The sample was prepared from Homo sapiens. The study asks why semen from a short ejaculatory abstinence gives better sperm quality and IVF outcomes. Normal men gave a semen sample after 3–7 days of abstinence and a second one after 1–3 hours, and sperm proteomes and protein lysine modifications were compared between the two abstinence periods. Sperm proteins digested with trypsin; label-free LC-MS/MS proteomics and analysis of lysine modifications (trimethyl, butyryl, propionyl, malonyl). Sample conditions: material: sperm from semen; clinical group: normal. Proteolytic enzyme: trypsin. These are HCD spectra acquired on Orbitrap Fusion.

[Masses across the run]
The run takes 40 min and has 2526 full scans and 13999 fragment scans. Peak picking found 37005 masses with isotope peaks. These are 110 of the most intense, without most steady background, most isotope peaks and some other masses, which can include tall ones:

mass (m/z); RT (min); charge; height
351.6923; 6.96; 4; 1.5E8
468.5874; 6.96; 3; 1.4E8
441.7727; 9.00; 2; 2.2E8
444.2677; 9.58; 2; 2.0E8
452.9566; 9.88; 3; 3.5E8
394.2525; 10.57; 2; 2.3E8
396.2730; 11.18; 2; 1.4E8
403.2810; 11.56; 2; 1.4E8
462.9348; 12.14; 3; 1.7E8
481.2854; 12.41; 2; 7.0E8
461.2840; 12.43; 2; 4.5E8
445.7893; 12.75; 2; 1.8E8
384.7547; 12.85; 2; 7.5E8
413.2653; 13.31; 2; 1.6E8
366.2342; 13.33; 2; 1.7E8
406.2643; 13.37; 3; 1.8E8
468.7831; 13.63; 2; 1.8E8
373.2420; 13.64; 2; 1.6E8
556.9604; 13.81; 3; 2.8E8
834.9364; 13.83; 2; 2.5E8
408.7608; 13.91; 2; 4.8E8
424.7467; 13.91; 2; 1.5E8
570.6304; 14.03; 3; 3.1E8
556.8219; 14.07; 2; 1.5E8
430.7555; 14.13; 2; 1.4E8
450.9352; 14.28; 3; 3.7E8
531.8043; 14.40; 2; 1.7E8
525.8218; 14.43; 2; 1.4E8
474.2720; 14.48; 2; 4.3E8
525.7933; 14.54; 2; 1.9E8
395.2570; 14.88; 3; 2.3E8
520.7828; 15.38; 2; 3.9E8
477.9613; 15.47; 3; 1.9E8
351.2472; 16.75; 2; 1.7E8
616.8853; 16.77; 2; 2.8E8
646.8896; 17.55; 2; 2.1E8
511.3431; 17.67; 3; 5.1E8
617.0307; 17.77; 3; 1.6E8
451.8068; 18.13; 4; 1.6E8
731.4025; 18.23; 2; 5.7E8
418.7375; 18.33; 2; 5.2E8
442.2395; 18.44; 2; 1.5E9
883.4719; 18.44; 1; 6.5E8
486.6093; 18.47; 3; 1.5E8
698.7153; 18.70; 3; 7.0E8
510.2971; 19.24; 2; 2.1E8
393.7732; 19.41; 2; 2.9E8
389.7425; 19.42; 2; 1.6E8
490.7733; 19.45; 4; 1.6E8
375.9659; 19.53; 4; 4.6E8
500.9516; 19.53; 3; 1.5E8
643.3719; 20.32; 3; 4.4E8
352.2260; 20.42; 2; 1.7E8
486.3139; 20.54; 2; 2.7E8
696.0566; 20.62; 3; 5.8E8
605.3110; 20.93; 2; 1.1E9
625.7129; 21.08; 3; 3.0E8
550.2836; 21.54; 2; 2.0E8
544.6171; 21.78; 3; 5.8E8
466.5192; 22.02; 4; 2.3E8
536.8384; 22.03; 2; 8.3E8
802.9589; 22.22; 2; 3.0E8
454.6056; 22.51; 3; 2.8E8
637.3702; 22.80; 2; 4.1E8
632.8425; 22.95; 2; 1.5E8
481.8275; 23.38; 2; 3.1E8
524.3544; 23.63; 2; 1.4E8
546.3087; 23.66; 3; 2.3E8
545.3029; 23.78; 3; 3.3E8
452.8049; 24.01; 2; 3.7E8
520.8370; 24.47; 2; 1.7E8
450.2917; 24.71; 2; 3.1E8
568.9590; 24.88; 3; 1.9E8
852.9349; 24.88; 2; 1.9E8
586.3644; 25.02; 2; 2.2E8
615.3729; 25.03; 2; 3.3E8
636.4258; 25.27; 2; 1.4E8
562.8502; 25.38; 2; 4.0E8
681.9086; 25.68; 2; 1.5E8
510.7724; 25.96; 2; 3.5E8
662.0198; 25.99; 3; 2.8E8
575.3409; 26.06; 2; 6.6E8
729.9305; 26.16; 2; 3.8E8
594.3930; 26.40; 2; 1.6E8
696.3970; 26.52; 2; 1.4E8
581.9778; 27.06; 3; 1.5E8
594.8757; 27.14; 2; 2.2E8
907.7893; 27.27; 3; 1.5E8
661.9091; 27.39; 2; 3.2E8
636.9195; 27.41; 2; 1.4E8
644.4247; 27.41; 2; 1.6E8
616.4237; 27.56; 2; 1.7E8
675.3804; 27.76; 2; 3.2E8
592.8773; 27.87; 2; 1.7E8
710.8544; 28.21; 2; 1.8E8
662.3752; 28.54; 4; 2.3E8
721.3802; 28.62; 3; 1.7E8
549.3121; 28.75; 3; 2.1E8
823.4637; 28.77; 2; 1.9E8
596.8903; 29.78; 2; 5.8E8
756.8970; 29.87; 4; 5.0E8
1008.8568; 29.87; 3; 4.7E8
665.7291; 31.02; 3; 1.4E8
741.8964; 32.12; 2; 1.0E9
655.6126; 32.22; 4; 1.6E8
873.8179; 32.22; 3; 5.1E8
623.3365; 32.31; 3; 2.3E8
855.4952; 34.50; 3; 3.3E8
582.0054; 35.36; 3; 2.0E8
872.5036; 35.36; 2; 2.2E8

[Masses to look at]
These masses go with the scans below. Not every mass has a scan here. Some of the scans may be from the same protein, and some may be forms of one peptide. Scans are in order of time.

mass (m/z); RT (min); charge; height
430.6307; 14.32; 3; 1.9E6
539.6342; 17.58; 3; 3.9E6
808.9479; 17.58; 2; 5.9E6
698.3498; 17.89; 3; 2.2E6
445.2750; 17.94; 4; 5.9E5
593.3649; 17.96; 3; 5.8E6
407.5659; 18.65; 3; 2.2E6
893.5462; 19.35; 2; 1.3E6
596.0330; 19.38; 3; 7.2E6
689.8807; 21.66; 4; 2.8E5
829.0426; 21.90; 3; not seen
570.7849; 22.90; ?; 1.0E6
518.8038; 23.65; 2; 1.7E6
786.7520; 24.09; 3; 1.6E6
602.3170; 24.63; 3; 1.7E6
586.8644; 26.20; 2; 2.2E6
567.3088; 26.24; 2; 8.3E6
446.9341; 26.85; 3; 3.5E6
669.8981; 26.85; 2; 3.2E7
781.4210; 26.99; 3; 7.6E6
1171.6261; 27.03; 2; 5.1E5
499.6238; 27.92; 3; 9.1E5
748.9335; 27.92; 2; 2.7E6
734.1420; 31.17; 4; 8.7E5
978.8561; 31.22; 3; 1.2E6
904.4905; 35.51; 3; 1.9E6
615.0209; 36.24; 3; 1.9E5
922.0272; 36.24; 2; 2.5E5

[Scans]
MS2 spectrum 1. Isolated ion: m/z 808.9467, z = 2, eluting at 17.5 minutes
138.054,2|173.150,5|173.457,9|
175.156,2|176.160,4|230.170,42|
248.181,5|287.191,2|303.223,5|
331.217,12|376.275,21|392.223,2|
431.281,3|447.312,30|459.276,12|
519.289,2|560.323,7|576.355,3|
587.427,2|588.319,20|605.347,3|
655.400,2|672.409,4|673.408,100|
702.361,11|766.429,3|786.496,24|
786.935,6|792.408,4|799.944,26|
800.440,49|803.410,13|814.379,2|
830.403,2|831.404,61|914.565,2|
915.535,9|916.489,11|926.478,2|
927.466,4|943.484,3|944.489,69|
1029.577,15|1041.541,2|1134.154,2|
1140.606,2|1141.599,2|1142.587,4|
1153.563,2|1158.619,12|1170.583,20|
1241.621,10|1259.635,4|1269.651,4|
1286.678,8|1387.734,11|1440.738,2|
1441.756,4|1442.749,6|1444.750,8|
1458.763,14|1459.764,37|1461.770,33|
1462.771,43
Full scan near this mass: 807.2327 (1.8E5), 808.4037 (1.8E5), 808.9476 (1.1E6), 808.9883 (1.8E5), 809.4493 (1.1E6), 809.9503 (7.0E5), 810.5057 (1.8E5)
Assignment: (tmt)-TQENELPEAK(tmt) (99%)
Source protein: Fibronectin type III domain-containing protein 8 (FNDC8, Q8TC99)
Fragment assignments: 673.41: y4; 944.49: b6; 831.40: b5; 800.44: prec-NH3++; 230.17: whole tag; 447.31: y2; 799.94: prec-H2O++; 786.50: y5; 376.28: y1; 588.32: b3; 1170.58: b8; 1029.58: y7; 803.41: a5; 331.22: b1; 459.28: b2; 1158.62: y8; 916.49: a6; 702.36: b4; 1241.62: b9; 915.54: y6; 1286.68: y9; 560.32: a3; 303.22: a1; 1142.59: a8; 1269.65: y9-NH3; 927.47: b6-NH3; 431.28: a2; 576.36: y3; 814.38: b5-NH3; 926.48: b6-H2O; 1041.54: b7; 1141.60: y8-NH3; 655.40: y4-H2O; 1140.61: y8-H2O; 1153.56: b8-NH3

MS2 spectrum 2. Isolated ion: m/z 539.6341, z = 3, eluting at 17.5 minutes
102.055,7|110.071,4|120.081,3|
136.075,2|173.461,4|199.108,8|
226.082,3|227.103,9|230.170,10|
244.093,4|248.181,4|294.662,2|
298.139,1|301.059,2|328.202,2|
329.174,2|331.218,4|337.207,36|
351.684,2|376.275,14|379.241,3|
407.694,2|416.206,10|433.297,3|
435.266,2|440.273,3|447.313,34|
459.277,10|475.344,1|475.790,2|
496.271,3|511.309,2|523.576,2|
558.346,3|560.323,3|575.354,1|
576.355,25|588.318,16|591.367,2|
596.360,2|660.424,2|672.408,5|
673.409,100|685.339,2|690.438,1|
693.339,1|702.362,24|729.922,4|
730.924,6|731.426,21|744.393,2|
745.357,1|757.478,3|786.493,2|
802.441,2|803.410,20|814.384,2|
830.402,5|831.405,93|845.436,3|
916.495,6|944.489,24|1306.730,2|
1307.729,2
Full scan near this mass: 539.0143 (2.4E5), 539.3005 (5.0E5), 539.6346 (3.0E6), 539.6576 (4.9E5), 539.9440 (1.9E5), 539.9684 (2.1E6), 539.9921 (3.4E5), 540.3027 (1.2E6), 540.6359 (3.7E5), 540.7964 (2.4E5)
The same neutral mass as scan 1, at another charge and at about the same time. The peaks in common include scan 1's b4, b5, b6, y1, y2, y3, y4 and y5.
Assignment: (tmt)-TQENELPEAK(tmt) (99%)
Source protein: Fibronectin type III domain-containing protein 8 (FNDC8, Q8TC99)
Fragment assignments: 673.41: y4; 831.41: b5; 337.21: y4++; 447.31: y2; 576.36: y3; 944.49: b6; 702.36: b4; 803.41: a5; 588.32: b3; 376.28: y1; 230.17: whole tag; 459.28: b2; 227.10: int. PE; 199.11: int. PE-CO; 102.06: imm E; 916.50: a6; 331.22: b1; 244.09: int. EN; 226.08: int. EN-H2O; 560.32: a3; 558.35: y3-H2O; 328.20: y4-H2O++; 685.34: b4-NH3; 814.38: b5-NH3; 786.49: y5; 298.14: int. PEA

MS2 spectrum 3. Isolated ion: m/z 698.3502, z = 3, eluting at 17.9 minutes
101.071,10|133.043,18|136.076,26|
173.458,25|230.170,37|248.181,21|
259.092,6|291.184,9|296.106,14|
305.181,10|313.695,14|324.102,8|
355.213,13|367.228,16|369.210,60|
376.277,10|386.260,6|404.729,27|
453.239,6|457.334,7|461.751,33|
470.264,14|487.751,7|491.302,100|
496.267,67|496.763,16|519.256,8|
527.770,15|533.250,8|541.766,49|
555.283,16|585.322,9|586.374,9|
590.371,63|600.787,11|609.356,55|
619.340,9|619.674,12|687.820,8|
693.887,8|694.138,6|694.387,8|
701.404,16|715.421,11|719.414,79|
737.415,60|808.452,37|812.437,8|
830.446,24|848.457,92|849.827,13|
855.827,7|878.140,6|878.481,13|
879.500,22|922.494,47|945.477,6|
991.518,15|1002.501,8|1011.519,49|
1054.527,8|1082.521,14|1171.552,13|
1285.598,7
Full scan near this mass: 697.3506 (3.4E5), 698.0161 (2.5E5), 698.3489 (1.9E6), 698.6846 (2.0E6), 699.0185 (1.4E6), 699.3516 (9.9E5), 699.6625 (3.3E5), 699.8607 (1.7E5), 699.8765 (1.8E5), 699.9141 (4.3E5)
Assignment: (tmt)-HELQANC(cam)YEEVK(tmt)D (99%)
Source protein: Cofilin-1 (CFL1, P23528)
Fragment assignments: 491.30: y2; 848.46: y5; 719.41: y4; 496.27: b2; 590.37: y3; 369.21: b4++; 737.42: b4; 609.36: b3; 541.77: b7++; 1011.52: y6; 922.49: b6; 808.45: b5; 230.17: whole tag; 461.75: b6++; 404.73: b5++; 136.08: imm Y; 830.45: y5-H2O; 133.04: imm C(cam); 701.40: y4-H2O; 367.23: b1; 1082.52: b7; 296.11: int. C(cam)Y-CO; 1171.55: y7; 715.42: int. EEVK(tmt); 101.07: imm Q; 305.18: b3++; 586.37: int. EVK(tmt); 687.82: b9++; 533.25: b7-NH3++; 324.10: int. C(cam)Y; 1054.53: a7; 457.33: int. VK(tmt); 1285.60: y8; 453.24: b6-NH3++; 259.09: int. EE

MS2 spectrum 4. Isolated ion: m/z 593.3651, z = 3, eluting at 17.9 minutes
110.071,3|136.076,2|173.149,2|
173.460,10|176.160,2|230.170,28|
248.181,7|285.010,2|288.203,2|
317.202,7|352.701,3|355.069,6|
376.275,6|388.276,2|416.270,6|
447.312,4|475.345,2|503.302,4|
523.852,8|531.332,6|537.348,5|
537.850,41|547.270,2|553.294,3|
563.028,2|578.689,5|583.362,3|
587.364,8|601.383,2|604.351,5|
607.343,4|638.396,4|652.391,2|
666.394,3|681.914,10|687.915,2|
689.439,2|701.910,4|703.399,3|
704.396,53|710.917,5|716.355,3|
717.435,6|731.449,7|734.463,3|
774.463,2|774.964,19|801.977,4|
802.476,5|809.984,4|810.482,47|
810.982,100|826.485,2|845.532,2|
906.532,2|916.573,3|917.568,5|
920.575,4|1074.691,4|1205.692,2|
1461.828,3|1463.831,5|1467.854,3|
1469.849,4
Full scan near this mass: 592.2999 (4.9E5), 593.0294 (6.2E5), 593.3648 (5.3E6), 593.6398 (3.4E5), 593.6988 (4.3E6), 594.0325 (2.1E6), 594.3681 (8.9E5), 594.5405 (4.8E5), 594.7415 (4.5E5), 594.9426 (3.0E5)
Assignment: (tmt)-SVSTLK(tmt)PC(cam)AK(tmt) (99%)
Source protein: Protein MON2 homolog (MON2, Q7Z3U7)
Fragment assignments: 704.40: y4; 537.85: b6++; 230.17: whole tag; 681.91: y8++; 587.36: prec-H2O+++; 317.20: b1; 731.45: y9++; 531.33: y5++; 376.28: y1; 416.27: b2; 717.44: b5; 604.35: b4; 638.40: y7++; 447.31: y2; 1074.69: b6; 701.91: b9++; 607.34: y3; 503.30: b3; 352.70: y4++; 666.39: b8++; 689.44: a5; 388.28: a2

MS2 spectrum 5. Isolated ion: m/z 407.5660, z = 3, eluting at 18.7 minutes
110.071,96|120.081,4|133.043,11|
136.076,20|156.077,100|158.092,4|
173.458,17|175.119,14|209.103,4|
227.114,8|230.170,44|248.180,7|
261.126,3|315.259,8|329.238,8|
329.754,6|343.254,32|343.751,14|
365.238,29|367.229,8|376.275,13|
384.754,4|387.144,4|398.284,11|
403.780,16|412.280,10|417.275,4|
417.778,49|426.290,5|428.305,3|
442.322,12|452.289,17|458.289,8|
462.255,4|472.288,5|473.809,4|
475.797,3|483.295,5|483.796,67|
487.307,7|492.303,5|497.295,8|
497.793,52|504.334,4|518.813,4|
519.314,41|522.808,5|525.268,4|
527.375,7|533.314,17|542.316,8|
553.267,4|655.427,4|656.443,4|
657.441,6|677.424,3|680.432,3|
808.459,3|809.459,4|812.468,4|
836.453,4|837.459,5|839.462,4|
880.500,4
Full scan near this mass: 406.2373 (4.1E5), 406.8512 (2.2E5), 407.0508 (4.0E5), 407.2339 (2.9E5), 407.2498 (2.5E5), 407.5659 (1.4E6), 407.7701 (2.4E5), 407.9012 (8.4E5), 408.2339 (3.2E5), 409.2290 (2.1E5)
Assignment: none found

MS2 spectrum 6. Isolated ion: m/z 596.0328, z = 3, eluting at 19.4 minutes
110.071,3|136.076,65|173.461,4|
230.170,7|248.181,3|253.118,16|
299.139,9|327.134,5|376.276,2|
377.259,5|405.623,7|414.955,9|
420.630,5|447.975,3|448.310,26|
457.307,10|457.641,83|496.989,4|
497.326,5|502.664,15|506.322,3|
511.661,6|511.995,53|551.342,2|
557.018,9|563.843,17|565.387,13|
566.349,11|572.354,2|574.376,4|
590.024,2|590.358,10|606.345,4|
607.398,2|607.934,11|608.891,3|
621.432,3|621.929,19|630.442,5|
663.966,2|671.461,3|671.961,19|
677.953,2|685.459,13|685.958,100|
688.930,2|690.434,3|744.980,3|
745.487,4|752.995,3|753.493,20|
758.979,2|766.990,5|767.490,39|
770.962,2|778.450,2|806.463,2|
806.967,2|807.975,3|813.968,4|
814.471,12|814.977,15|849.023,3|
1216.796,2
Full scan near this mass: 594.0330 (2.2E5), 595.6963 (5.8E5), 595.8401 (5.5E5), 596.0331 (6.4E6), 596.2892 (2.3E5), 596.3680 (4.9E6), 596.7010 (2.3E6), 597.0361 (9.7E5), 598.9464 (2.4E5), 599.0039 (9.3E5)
Assignment: (tmt)-K(tmt)K(tmt)ANLQYYA (98%)
Source protein: 26S proteasome regulatory subunit 6A (PSMC3, P17980)
Fragment assignments: 685.96: b6++; 136.08: imm Y; 767.49: b7++; 621.93: b5++; 253.12: y2; 565.39: b4++; 590.36: prec-NH3+++; 230.17: whole tag; 849.02: b8++; 590.02: prec-H2O+++; 758.98: b7-NH3++

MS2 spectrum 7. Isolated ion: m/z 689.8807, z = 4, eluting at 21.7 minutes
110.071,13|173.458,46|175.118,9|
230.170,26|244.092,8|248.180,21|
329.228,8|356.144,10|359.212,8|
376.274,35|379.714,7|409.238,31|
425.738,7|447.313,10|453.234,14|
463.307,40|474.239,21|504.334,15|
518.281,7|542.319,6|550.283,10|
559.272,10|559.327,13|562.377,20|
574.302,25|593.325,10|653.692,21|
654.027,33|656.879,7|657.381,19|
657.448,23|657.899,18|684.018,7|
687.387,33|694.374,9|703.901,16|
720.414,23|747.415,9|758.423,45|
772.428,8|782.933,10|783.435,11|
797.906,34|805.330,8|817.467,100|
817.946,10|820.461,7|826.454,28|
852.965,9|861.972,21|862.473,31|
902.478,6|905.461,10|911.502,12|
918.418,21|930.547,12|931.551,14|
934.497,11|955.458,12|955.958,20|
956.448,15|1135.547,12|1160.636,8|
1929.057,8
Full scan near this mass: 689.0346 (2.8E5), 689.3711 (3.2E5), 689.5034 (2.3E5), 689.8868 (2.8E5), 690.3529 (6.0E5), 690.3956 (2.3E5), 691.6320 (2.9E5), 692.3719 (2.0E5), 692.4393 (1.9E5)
Assignment: (tmt)-SVDNRPQAPLVSASAVNEEVSK(tmt) as its M+1 isotope (90%)
Source protein: Brefeldin A-inhibited guanine nucleotide-exchange protein 1 (ARFGEF1, Q9Y6D6)
Fragment assignments: 463.31: y2; 376.27: y1; 862.47: b15++ M+1; 826.45: b14++; 230.17: whole tag; 861.97: b15++; 562.38: y3; 703.90: b11++; 911.50: b16++; 783.44: b5-H2O; 934.50: y6; 817.95: b14-NH3++; 782.93: b13++; 852.97: b15-H2O++; 747.42: b12++; 772.43: y13-H2O++; 820.46: y5

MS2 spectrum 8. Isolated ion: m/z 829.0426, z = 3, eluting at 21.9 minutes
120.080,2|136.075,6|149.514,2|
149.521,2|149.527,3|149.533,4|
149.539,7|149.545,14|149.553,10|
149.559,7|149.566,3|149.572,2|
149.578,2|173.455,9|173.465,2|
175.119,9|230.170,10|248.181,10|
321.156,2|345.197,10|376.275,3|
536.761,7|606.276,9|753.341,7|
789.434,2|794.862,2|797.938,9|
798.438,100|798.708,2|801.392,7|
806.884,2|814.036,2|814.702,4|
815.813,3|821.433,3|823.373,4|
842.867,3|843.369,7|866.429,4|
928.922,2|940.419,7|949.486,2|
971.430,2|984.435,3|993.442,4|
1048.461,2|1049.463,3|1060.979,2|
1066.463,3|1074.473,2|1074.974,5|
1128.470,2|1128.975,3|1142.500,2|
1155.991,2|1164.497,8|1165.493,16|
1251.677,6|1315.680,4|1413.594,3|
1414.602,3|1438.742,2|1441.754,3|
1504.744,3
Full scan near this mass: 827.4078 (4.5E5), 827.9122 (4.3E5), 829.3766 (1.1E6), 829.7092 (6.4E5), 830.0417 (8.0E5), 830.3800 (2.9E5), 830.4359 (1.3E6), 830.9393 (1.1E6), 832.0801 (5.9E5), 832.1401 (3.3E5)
Assignment: (tmt)-C(cam)TDFLC(cam)SNADRDQATYYR (90%)
Source protein: GLIPR1-like protein 2 (GLIPR1L2, Q4G1C9)
Fragment assignments: 230.17: whole tag; 175.12: y1; 606.28: b3; 801.39: y6; 940.42: y15++; 753.34: b4; 536.76: y8++; 136.08: imm Y; 823.37: prec-NH3+++; 866.43: b5; 842.87: b12++; 984.44: b15-NH3++; 1414.60: b10 M+1; 1413.59: b10; 321.16: y2-NH3; 1155.99: b17++; 1048.46: y17++; 120.08: imm F; 1074.47: b16++

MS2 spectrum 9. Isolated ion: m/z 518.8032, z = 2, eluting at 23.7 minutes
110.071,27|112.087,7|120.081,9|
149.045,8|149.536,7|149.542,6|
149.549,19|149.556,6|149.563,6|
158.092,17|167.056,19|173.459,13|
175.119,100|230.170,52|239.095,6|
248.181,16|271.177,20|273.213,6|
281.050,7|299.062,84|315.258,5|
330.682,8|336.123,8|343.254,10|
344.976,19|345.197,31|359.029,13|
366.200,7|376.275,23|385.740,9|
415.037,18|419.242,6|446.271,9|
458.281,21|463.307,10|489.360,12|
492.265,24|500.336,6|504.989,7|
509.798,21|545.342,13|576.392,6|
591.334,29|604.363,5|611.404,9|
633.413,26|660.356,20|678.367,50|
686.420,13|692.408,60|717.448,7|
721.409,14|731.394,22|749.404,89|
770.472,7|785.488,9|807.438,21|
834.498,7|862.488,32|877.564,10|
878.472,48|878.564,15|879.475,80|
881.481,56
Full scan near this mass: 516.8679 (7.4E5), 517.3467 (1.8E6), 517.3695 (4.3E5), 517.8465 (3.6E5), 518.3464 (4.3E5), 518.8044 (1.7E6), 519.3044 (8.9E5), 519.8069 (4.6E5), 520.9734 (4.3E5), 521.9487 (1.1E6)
Assignment: (tmt)-DFVSALR (99%)
Source protein: Brefeldin A-inhibited guanine nucleotide-exchange protein 1 (ARFGEF1, Q9Y6D6)
Fragment assignments: 175.12: y1; 749.40: b5; 692.41: y6; 230.17: whole tag; 678.37: b4; 862.49: b6; 345.20: b1; 591.33: b3; 492.27: b2; 731.39: b5-H2O; 509.80: prec-H2O++; 271.18: y2-NH3; 660.36: b4-H2O; 158.09: y1-NH3; 721.41: a5; 545.34: y5; 446.27: y4; 120.08: imm F; 834.50: a6; 112.09: imm R-NH3

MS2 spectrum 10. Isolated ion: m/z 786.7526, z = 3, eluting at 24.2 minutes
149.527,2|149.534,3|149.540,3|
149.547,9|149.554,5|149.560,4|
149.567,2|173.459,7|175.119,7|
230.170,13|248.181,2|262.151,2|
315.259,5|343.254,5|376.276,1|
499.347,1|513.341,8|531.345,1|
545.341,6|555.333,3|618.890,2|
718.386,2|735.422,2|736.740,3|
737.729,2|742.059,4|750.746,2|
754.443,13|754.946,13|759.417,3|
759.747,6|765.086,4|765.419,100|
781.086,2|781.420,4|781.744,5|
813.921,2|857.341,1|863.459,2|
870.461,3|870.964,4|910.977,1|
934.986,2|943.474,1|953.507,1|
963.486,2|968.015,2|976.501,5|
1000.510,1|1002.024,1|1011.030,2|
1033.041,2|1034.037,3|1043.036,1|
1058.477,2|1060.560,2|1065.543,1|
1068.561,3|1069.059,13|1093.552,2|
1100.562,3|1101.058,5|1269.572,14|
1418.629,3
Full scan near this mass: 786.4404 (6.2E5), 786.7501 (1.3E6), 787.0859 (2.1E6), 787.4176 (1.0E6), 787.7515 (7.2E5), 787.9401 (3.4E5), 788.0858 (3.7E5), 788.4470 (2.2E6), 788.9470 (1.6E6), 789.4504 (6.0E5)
Assignment: (tmt)-LM(ox)ELK(tmt)PNTC(cam)YC(cam)LSVR (99%)
Source protein: Fibronectin type III domain-containing protein 8 (FNDC8, Q8TC99)
Fragment assignments: 765.42: prec-CH4SO+++; 1269.57: y10; 230.17: whole tag; 175.12: y1; 545.34: b5++; 343.25: b1; 315.26: a1; 870.96: y12++ M+1; 870.46: y12++; 1034.04: b13-H2O++; 555.33: b3-CH4SO; 1058.48: y8; 934.99: y13++; 813.92: y11++; 1043.04: b13++

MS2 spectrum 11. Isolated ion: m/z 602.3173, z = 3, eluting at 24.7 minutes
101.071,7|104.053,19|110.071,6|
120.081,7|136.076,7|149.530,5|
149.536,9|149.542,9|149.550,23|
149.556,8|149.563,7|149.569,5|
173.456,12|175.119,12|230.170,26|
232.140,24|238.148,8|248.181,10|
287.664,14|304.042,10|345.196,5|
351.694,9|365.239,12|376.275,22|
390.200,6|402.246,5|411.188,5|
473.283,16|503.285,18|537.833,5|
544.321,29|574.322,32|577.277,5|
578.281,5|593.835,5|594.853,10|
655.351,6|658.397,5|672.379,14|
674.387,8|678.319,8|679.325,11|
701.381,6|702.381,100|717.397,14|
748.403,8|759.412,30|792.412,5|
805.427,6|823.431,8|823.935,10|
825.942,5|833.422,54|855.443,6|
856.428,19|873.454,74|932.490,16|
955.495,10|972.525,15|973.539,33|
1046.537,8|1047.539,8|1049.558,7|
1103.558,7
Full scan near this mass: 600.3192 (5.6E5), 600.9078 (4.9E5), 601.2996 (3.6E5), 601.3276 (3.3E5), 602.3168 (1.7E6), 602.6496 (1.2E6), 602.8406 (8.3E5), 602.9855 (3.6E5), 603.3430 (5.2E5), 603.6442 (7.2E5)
Assignment: (tmt)-C(cam)IAQMVNSQAANIR (99%)
Source protein: Brefeldin A-inhibited guanine nucleotide-exchange protein 1 (ARFGEF1, Q9Y6D6) (or a close relative)
Fragment assignments: 702.38: b4; 873.45: y8; 833.42: b5; 574.32: b3; 759.41: y7; 544.32: y5; 230.17: whole tag; 856.43: y8-NH3; 104.05: imm M; 503.29: b2; 473.28: y4; 932.49: b6; 972.53: y9; 672.38: y6; 175.12: y1; 955.50: y9-NH3; 1047.54: b7 M+1; 1046.54: b7; 674.39: a4; 101.07: imm Q; 1103.56: y10; 655.35: y6-NH3; 855.44: y8-H2O; 390.20: b1; 805.43: a5; 402.25: y3

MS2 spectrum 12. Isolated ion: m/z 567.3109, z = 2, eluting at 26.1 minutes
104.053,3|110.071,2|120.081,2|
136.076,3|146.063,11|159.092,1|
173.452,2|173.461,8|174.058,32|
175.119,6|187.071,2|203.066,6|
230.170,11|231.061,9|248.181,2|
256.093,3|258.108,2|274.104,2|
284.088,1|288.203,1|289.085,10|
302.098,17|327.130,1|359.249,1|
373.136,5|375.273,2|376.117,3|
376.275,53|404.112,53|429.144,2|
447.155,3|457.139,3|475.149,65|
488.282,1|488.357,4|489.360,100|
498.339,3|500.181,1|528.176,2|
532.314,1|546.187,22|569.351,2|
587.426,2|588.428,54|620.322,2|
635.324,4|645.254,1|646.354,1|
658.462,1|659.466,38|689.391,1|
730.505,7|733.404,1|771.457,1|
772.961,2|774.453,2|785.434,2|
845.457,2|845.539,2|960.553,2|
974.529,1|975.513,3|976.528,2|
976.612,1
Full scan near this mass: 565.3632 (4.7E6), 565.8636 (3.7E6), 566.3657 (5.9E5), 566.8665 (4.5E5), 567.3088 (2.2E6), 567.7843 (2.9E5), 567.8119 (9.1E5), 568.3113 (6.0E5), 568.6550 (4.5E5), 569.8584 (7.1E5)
Assignment: (ac)-MDDAAVLK(tmt) (90%)
Source protein: Testis-specific serine/threonine-protein kinase 1 (TSSK1B, Q9BXA7)
Fragment assignments: 489.36: y2; 475.15: b4; 588.43: y3; 404.11: b3; 376.28: y1; 659.47: y4; 174.06: b1; 546.19: b5; 302.10: int. DDA; 146.06: a1; 230.17: whole tag; 289.09: b2; 231.06: int. DD; 730.51: y5; 203.07: int. DD-CO; 373.14: int. DDAA; 447.16: a4; 457.14: b4-H2O; 376.12: a3; 104.05: imm M; 258.11: int. DAA; 960.55: y7; 528.18: b5-H2O; 187.07: int. DA; 359.25: y1-NH3; 645.25: b6

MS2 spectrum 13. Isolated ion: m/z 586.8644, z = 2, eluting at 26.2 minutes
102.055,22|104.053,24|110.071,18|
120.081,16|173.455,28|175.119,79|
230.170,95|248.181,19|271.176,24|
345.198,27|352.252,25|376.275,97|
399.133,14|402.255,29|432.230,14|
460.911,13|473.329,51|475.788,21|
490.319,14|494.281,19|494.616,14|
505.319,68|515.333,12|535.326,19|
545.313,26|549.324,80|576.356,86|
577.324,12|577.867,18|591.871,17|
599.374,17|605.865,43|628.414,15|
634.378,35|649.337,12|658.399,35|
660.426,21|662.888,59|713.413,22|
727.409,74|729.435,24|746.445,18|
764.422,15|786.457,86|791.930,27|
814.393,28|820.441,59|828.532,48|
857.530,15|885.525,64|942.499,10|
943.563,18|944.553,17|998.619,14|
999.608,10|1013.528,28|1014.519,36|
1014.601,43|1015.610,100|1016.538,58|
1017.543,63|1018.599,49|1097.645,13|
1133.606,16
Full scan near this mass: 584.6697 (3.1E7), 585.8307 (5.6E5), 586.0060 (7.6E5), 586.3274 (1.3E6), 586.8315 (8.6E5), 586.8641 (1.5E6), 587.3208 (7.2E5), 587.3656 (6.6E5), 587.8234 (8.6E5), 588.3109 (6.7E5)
Assignment: (tmt)-DSLIAGVIR (99%)
Source protein: TBC1 domain family member 17 (TBC1D17, Q9HA65)
Fragment assignments: 230.17: whole tag; 786.46: b6; 175.12: y1; 885.53: b7; 828.53: y8; 658.40: b4; 345.20: b1; 545.31: b3; 729.44: b5; 271.18: y2-NH3; 628.41: y6; 857.53: a7; 998.62: b8; 432.23: b2; 515.33: y5

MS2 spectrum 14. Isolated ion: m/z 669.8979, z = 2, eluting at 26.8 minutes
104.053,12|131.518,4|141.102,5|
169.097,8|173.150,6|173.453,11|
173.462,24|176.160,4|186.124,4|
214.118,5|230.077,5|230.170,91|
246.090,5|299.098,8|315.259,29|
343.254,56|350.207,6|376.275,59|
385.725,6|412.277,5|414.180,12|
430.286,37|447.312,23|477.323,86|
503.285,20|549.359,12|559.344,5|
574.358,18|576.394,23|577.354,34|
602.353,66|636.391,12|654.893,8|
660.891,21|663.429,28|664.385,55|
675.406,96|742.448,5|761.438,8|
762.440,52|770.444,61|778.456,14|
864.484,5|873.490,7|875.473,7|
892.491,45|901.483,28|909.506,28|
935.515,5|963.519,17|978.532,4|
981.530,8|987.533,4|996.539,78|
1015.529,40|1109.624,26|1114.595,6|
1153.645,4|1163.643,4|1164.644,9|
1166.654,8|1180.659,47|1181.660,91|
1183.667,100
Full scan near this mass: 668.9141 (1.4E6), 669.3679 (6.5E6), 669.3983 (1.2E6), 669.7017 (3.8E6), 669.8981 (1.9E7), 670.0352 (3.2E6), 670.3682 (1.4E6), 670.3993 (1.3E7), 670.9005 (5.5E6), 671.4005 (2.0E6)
Assignment: (tmt)-LSFSPMAK(tmt) (99%)
Source protein: Fibronectin type III domain-containing protein 8 (FNDC8, Q8TC99)
Fragment assignments: 675.41: y4; 230.17: whole tag; 996.54: y7; 376.28: y1; 343.25: b1; 664.39: b4; 762.44: y5; 430.29: b2; 577.35: b3; 315.26: a1; 909.51: y6; 447.31: y2; 660.89: prec-H2O++; 963.52: b7; 104.05: imm M; 549.36: a3; 636.39: a4; 761.44: b5; 559.34: b3-H2O; 412.28: b2-H2O; 978.53: y7-H2O
Probable second peptide in the scan: (tmt)-LC(cam)VPAMNVNDSVTK(tmt), 3+, precursor 669.37. Ions: 477.32: y2; 503.29: b2; 576.39: y3; 602.35: b3; 770.44: b5; 778.46: y5; 892.49: y6; 901.48: b6; 1015.53: b7; 1114.60: b8

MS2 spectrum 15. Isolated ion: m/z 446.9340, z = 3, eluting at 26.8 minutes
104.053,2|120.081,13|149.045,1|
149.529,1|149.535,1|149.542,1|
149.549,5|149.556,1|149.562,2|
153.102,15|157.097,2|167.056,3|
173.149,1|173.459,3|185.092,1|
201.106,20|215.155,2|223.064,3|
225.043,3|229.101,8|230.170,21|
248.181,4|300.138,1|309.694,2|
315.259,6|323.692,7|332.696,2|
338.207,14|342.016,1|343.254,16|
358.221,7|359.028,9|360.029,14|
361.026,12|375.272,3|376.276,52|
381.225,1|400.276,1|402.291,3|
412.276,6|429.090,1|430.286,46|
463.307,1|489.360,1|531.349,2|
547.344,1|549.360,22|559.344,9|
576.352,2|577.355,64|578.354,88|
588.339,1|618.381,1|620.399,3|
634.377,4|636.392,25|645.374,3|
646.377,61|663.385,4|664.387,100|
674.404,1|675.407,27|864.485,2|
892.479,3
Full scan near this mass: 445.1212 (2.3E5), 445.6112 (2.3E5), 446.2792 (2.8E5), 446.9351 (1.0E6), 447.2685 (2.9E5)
Same neutral mass as scan 14, in a different charge state and at about the same time. Recurring here: scan 14's b1, b2, b3, b4, y1 and y4.
Assignment: (tmt)-LSFSPMAK(tmt) (99%)
Source protein: Fibronectin type III domain-containing protein 8 (FNDC8, Q8TC99)
Fragment assignments: 664.39: b4; 578.35: y3; 577.36: b3; 646.38: b4-H2O; 376.28: y1; 430.29: b2; 675.41: y4; 636.39: a4; 549.36: a3; 230.17: whole tag; 201.11: int. PM-CO; 343.25: b1; 338.21: y4++; 120.08: imm F; 559.34: b3-H2O; 229.10: int. PM; 315.26: a1; 412.28: b2-H2O; 402.29: a2; 892.48: b6; 157.10: int. SP-CO; 864.49: a6; 104.05: imm M; 185.09: int. SP; 300.14: int. PMA

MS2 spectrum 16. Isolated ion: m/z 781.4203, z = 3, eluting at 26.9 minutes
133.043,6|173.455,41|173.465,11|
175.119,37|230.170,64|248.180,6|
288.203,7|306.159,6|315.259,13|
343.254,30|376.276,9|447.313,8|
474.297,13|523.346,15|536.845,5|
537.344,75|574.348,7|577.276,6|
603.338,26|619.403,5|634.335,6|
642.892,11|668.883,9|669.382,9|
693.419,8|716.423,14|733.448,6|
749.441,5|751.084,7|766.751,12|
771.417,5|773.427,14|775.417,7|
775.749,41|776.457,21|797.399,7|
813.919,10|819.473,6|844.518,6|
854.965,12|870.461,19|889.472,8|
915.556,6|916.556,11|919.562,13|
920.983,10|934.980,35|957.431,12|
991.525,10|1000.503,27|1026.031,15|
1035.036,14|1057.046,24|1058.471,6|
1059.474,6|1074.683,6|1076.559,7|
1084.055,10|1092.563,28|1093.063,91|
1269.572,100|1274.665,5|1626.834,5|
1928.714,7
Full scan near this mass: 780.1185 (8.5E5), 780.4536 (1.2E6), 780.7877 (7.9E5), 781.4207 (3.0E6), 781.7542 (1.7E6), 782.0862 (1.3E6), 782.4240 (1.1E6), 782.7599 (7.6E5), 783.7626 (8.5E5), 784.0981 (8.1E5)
Compared with scan 10, this peptide measures about 16.00 Da lighter. Recurring here: that scan's b1, y1, y8, y10, y11++ and y12++. Moved by the same mass, divided by the ion's charge: scan 10's b5++ to 537.34, b13++ to 1035.04.
Assignment: (tmt)-LMELK(tmt)PNTC(cam)YC(cam)LSVR (99%)
Source protein: Fibronectin type III domain-containing protein 8 (FNDC8, Q8TC99)
Fragment assignments: 1269.57: y10; 537.34: b5++; 230.17: whole tag; 775.75: prec-NH3+++; 175.12: y1; 934.98: b11++; 343.25: b1; 1000.50: y14++; 603.34: b3; 870.46: y12++; 1026.03: b13-H2O++; 1035.04: b13++; 773.43: b9++; 716.42: b4; 315.26: a1; 474.30: b2; 854.97: b10++; 957.43: y7; 642.89: b7++; 813.92: y11++; 991.53: b12++; 693.42: b8++; 775.42: prec-H2O+++; 797.40: y6; 133.04: imm C(cam); 1059.47: y8 M+1; 634.34: y5; 1058.47: y8; 1626.83: y11

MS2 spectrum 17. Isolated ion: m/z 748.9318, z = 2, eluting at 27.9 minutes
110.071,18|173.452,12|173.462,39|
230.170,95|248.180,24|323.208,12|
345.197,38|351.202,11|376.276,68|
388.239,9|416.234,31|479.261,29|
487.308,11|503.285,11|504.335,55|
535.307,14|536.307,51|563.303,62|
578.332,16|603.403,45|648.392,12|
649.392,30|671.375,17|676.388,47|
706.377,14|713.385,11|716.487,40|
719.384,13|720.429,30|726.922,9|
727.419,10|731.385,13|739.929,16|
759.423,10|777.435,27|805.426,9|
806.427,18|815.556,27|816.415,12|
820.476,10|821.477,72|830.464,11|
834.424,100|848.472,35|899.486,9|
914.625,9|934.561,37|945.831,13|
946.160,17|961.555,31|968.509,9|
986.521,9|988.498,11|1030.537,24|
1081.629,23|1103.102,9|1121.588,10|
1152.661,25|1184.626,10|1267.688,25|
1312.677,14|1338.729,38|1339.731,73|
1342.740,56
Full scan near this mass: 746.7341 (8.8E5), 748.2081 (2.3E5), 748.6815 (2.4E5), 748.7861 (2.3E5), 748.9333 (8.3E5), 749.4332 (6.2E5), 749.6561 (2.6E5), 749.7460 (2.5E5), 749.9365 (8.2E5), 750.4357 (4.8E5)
Assignment: (tmt)-DAFITAIC(cam)K(tmt) (99%)
Source protein: Protein MON2 homolog (MON2, Q7Z3U7)
Fragment assignments: 230.17: whole tag; 821.48: y5; 376.28: y1; 563.30: b3; 536.31: y2; 676.39: b4; 345.20: b1; 934.56: y6; 848.47: b6; 961.56: b7; 416.23: b2; 720.43: y4; 649.39: y3; 777.44: b5; 1152.66: y8; 1081.63: y7; 739.93: prec-H2O++; 535.31: a3; 648.39: a4; 830.46: b6-H2O; 820.48: a6; 1121.59: b8; 759.42: b5-H2O; 388.24: a2

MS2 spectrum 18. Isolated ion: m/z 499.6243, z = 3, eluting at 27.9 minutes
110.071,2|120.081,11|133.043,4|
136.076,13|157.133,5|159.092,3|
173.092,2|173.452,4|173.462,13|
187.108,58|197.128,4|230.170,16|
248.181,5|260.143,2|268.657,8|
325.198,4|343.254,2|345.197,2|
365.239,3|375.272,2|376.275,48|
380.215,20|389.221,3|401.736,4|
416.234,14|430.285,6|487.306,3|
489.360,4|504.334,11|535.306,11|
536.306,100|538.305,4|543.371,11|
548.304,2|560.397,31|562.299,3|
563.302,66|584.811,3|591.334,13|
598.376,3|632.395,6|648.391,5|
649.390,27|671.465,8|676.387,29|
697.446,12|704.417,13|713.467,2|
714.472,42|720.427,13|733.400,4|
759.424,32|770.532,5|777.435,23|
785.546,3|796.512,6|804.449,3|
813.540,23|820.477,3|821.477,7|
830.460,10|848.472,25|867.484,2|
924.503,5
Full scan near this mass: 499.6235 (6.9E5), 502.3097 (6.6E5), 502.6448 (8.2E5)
The same neutral mass as scan 17, in a different charge state and at about the same time. Shared peaks include that scan's b4, b5, b6, y1, y2, y3, y4 and y5.
Assignment: (tmt)-DAFITAIC(cam)K(tmt) (99%)
Source protein: Protein MON2 homolog (MON2, Q7Z3U7)
Fragment assignments: 536.31: y2; 563.30: b3; 376.28: y1; 759.42: b5-H2O; 676.39: b4; 649.39: y3; 848.47: b6; 777.44: b5; 230.17: whole tag; 416.23: b2; 720.43: y4; 120.08: imm F; 535.31: a3; 830.46: b6-H2O; 268.66: y2++; 821.48: y5; 648.39: a4; 133.04: imm C(cam); 325.20: y3++; 820.48: a6; 804.45: y5-NH3; 345.20: b1; 173.09: int. TA; 260.14: y2-NH3++
Probable second peptide in the scan: (tmt)-FVDLYGAQK(tmt), 3+, precursor 500.29. Ions: 504.33: y2; 591.33: b3; 632.40: y4; 704.42: b4; 867.48: b5; 924.50: b6

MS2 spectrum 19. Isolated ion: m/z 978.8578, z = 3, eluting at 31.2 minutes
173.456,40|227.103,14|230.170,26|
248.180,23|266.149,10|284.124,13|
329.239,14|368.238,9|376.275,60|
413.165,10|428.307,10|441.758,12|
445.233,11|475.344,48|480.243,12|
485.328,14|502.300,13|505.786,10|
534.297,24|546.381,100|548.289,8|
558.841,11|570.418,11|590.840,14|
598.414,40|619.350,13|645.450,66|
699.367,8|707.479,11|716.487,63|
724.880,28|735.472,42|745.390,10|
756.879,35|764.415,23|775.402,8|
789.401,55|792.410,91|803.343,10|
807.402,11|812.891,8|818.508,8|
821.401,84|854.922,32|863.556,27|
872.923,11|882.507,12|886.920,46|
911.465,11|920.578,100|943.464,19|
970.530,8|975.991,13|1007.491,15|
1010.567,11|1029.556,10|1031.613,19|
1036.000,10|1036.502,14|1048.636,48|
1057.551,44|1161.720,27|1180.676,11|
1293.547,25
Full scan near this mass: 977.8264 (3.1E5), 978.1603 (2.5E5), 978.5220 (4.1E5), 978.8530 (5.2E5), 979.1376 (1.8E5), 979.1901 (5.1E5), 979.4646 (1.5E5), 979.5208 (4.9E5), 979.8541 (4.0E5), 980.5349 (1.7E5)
Assignment: (tmt)-VVGIHM(ox)QGLGC(cam)DEMLQGFAVAVK(tmt) as its M+1 isotope (99%)
Source protein: Glutathione reductase, mitochondrial (GSR, P00390)
Fragment assignments: 546.38: y3; 920.58: y7; 821.40: b13++; 645.45: y4; 716.49: y5; 376.28: y1; 1048.64: y8; 475.34: y2; 886.92: b14++; 735.47: b5; 598.41: b4; 756.88: b12++; 863.56: y6; 1161.72: y9; 230.17: whole tag; 534.30: b8++; 1031.61: y8-NH3; 943.46: b15++; 1007.49: b16++; 485.33: b3; 590.84: b9++; 1036.50: b17++ M+1; 329.24: b1; 619.35: b10++; 882.51: b6; 441.76: b6++; 570.42: a4; 1180.68: b9; 707.48: a5; 1010.57: b7; 1036.00: b17++; 428.31: b2; 505.79: b7++; 368.24: b5++; 818.51: b6-CH4SO; 812.89: b13-NH3++; 699.37: b11++

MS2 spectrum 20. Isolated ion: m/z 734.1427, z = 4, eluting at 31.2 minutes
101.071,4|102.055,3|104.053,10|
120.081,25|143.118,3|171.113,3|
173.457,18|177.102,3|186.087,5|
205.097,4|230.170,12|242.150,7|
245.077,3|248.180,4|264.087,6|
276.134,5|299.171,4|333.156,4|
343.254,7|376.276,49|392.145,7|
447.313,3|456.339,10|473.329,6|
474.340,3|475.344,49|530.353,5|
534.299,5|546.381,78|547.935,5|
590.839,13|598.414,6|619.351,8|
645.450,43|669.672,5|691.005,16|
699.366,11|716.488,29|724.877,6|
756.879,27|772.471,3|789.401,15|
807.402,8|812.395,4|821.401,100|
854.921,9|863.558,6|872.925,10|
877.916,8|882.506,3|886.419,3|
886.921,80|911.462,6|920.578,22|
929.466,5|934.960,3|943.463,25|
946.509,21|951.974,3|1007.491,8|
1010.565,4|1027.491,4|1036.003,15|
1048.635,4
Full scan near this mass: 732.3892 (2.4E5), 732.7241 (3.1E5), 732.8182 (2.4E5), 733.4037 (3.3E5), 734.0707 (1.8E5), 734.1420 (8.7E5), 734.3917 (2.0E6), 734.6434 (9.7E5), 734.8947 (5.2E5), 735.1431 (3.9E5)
Assignment: (tmt)-VVGIHM(ox)QGLGC(cam)DEMLQGFAVAVK(tmt) (99%)
Source protein: Glutathione reductase, mitochondrial (GSR, P00390)
Fragment assignments: 821.40: b13++; 886.92: b14++; 546.38: y3; 475.34: y2; 376.28: y1; 645.45: y4; 716.49: y5; 756.88: b12++; 120.08: imm F; 943.46: b15++; 920.58: y7; 1036.00: b17++; 590.84: b9++; 230.17: whole tag; 699.37: b11++; 104.05: imm M; 877.92: b14-H2O++; 619.35: b10++; 1007.49: b16++; 242.15: int. LQ; 598.41: b4; 863.56: y6; 186.09: int. QG; 534.30: b8++; 276.13: int. GFA; 1048.64: y8; 299.17: int. QGL; 205.10: int. GF; 333.16: int. QGF; 812.40: b13-H2O++; 101.07: imm Q; 1010.57: b7; 1027.49: b17-NH3++; 143.12: int. GI-CO; 882.51: b6; 171.11: int. GI; 102.06: imm E; 245.08: int. DE; 177.10: int. GF-CO

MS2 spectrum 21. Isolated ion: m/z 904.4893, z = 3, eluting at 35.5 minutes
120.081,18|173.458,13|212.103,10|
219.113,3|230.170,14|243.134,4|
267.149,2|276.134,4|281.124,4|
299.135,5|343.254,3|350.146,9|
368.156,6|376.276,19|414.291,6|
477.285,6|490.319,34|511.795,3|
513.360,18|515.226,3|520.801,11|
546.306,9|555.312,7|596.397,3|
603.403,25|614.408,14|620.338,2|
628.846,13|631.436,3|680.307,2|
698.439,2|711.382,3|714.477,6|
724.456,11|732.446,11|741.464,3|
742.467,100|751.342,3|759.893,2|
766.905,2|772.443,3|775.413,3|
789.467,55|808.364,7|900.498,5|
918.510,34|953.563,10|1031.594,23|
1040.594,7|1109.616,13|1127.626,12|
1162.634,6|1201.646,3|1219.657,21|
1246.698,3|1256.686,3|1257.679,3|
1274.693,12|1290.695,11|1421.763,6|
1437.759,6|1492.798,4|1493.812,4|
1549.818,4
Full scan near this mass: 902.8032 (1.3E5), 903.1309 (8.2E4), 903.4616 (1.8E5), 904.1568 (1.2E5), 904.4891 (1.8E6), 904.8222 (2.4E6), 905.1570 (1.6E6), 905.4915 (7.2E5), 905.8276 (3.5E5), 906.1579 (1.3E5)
Assignment: (tmt)-LAVTQPNSSFFAGMLEGELNK(tmt) (99%)
Source protein: Fibronectin type III domain-containing protein 8 (FNDC8, Q8TC99)
Fragment assignments: 742.47: b5; 789.47: y5; 918.51: y6; 490.32: y2; 603.40: y3; 1031.59: y7; 1219.66: y9; 376.28: y1; 120.08: imm F; 513.36: b3; 614.41: b4; 230.17: whole tag; 1109.62: b9-H2O; 1274.69: b10; 1127.63: b9; 724.46: b5-H2O; 732.45: y4; 1290.70: y10; 212.10: int. PN; 953.56: b7; 1040.59: b8; 1437.76: y11; 414.29: b2; 1421.76: b11; 1162.63: y8; 900.50: y6-H2O; 299.14: int. PNS; 1549.82: b13; 1493.81: b12 M+1; 1492.80: b12; 276.13: int. FAG; 281.12: int. PNS-H2O; 243.13: int. LE; 1257.68: b10-NH3; 1256.69: b10-H2O; 596.40: b4-H2O; 343.25: b1; 772.44: y5-NH3; 219.11: int. FA; 1201.65: y9-H2O; 1246.70: a10; 680.31: int. PNSSFF

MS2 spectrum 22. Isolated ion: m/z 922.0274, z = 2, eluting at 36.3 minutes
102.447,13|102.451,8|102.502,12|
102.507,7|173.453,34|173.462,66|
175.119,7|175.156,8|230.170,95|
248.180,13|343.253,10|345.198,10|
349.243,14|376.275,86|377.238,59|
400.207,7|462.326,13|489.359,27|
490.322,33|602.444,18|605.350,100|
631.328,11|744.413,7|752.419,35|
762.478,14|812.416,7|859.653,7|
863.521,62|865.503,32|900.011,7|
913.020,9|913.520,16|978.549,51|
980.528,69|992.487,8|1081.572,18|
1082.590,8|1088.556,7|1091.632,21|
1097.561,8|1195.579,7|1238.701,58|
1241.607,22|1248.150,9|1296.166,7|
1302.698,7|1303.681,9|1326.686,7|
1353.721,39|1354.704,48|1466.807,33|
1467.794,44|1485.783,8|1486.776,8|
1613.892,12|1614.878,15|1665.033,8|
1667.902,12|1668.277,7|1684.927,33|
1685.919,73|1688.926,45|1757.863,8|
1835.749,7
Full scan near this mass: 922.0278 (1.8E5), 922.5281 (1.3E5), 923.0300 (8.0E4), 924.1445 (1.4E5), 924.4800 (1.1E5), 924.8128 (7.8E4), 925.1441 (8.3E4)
Assignment: (tmt)-FIDFIDTC(cam)LIK(tmt) (99%)
Source protein: Misshapen-like kinase 1 (MINK1, Q8N4C8)
Fragment assignments: 605.35: b3; 230.17: whole tag; 376.28: y1; 980.53: b6; 863.52: y5; 377.24: b1; 1238.70: y8; 978.55: y6; 1353.72: y9; 752.42: b4; 490.32: b2; 1466.81: y10; 865.50: b5; 489.36: y2; 1241.61: b8; 1091.63: y7; 1081.57: b7; 602.44: y3; 913.52: prec-NH3++; 349.24: a1; 762.48: y4; 462.33: a2; 913.02: prec-H2O++

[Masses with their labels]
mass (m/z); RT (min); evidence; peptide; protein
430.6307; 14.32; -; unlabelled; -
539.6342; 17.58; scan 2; (tmt)-TQENELPEAK(tmt); FNDC8
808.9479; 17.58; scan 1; (tmt)-TQENELPEAK(tmt); FNDC8
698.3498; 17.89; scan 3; (tmt)-HELQANC(cam)YEEVK(tmt)D; CFL1
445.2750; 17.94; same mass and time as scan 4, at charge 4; (tmt)-SVSTLK(tmt)PC(cam)AK(tmt); MON2
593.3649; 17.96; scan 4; (tmt)-SVSTLK(tmt)PC(cam)AK(tmt); MON2
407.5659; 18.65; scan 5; unlabelled; -
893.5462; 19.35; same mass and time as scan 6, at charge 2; (tmt)-K(tmt)K(tmt)ANLQYYA; PSMC3
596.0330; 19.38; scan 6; (tmt)-K(tmt)K(tmt)ANLQYYA; PSMC3
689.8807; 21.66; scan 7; (tmt)-SVDNRPQAPLVSASAVNEEVSK(tmt) as its M+1 isotope; ARFGEF1
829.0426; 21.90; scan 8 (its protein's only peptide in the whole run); (tmt)-C(cam)TDFLC(cam)SNADRDQATYYR; GLIPR1L2 (rests on one peptide)
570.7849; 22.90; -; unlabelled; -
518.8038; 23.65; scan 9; (tmt)-DFVSALR; ARFGEF1
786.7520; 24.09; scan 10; (tmt)-LM(ox)ELK(tmt)PNTC(cam)YC(cam)LSVR; FNDC8
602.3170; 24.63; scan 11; (tmt)-C(cam)IAQMVNSQAANIR; ARFGEF1 (or a close relative)
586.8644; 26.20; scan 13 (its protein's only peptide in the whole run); (tmt)-DSLIAGVIR; TBC1D17 (rests on one peptide)
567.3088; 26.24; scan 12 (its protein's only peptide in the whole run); (ac)-MDDAAVLK(tmt); TSSK1B (rests on one peptide)
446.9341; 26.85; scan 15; (tmt)-LSFSPMAK(tmt); FNDC8
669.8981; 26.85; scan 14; (tmt)-LSFSPMAK(tmt); FNDC8
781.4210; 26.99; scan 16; (tmt)-LMELK(tmt)PNTC(cam)YC(cam)LSVR; FNDC8
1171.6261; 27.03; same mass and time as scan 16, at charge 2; (tmt)-LMELK(tmt)PNTC(cam)YC(cam)LSVR; FNDC8
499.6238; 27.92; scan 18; (tmt)-DAFITAIC(cam)K(tmt); MON2
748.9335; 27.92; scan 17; (tmt)-DAFITAIC(cam)K(tmt); MON2
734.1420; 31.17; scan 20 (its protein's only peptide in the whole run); (tmt)-VVGIHM(ox)QGLGC(cam)DEMLQGFAVAVK(tmt); GSR (rests on one peptide)
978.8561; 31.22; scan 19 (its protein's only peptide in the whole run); (tmt)-VVGIHM(ox)QGLGC(cam)DEMLQGFAVAVK(tmt) as its M+1 isotope; GSR (rests on one peptide)
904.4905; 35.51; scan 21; (tmt)-LAVTQPNSSFFAGMLEGELNK(tmt); FNDC8
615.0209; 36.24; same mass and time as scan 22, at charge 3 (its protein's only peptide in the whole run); (tmt)-FIDFIDTC(cam)LIK(tmt); MINK1 (rests on one peptide)
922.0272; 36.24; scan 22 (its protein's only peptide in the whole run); (tmt)-FIDFIDTC(cam)LIK(tmt); MINK1 (rests on one peptide)

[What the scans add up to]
- Scans 1, 2, 10, 14, 15, 16 and 21: 4 peptides of Fibronectin type III domain-containing protein 8 (FNDC8, Q8TC99). These scans cover residues 100-128, 220-229 and 245-259 of its 324 residues.
- Scans 4, 17 and 18: 2 peptides of Protein MON2 homolog (MON2, Q7Z3U7). These scans cover residues 205-214 and 602-610 of its 1717 residues.
- Scans 7, 9 and 11: 3 peptides of Brefeldin A-inhibited guanine nucleotide-exchange protein 1 (ARFGEF1, Q9Y6D6). These scans cover residues 776-782, 1259-1272 and 1580-1601 of its 1849 residues. 1 of the peptides could also come from a close relative.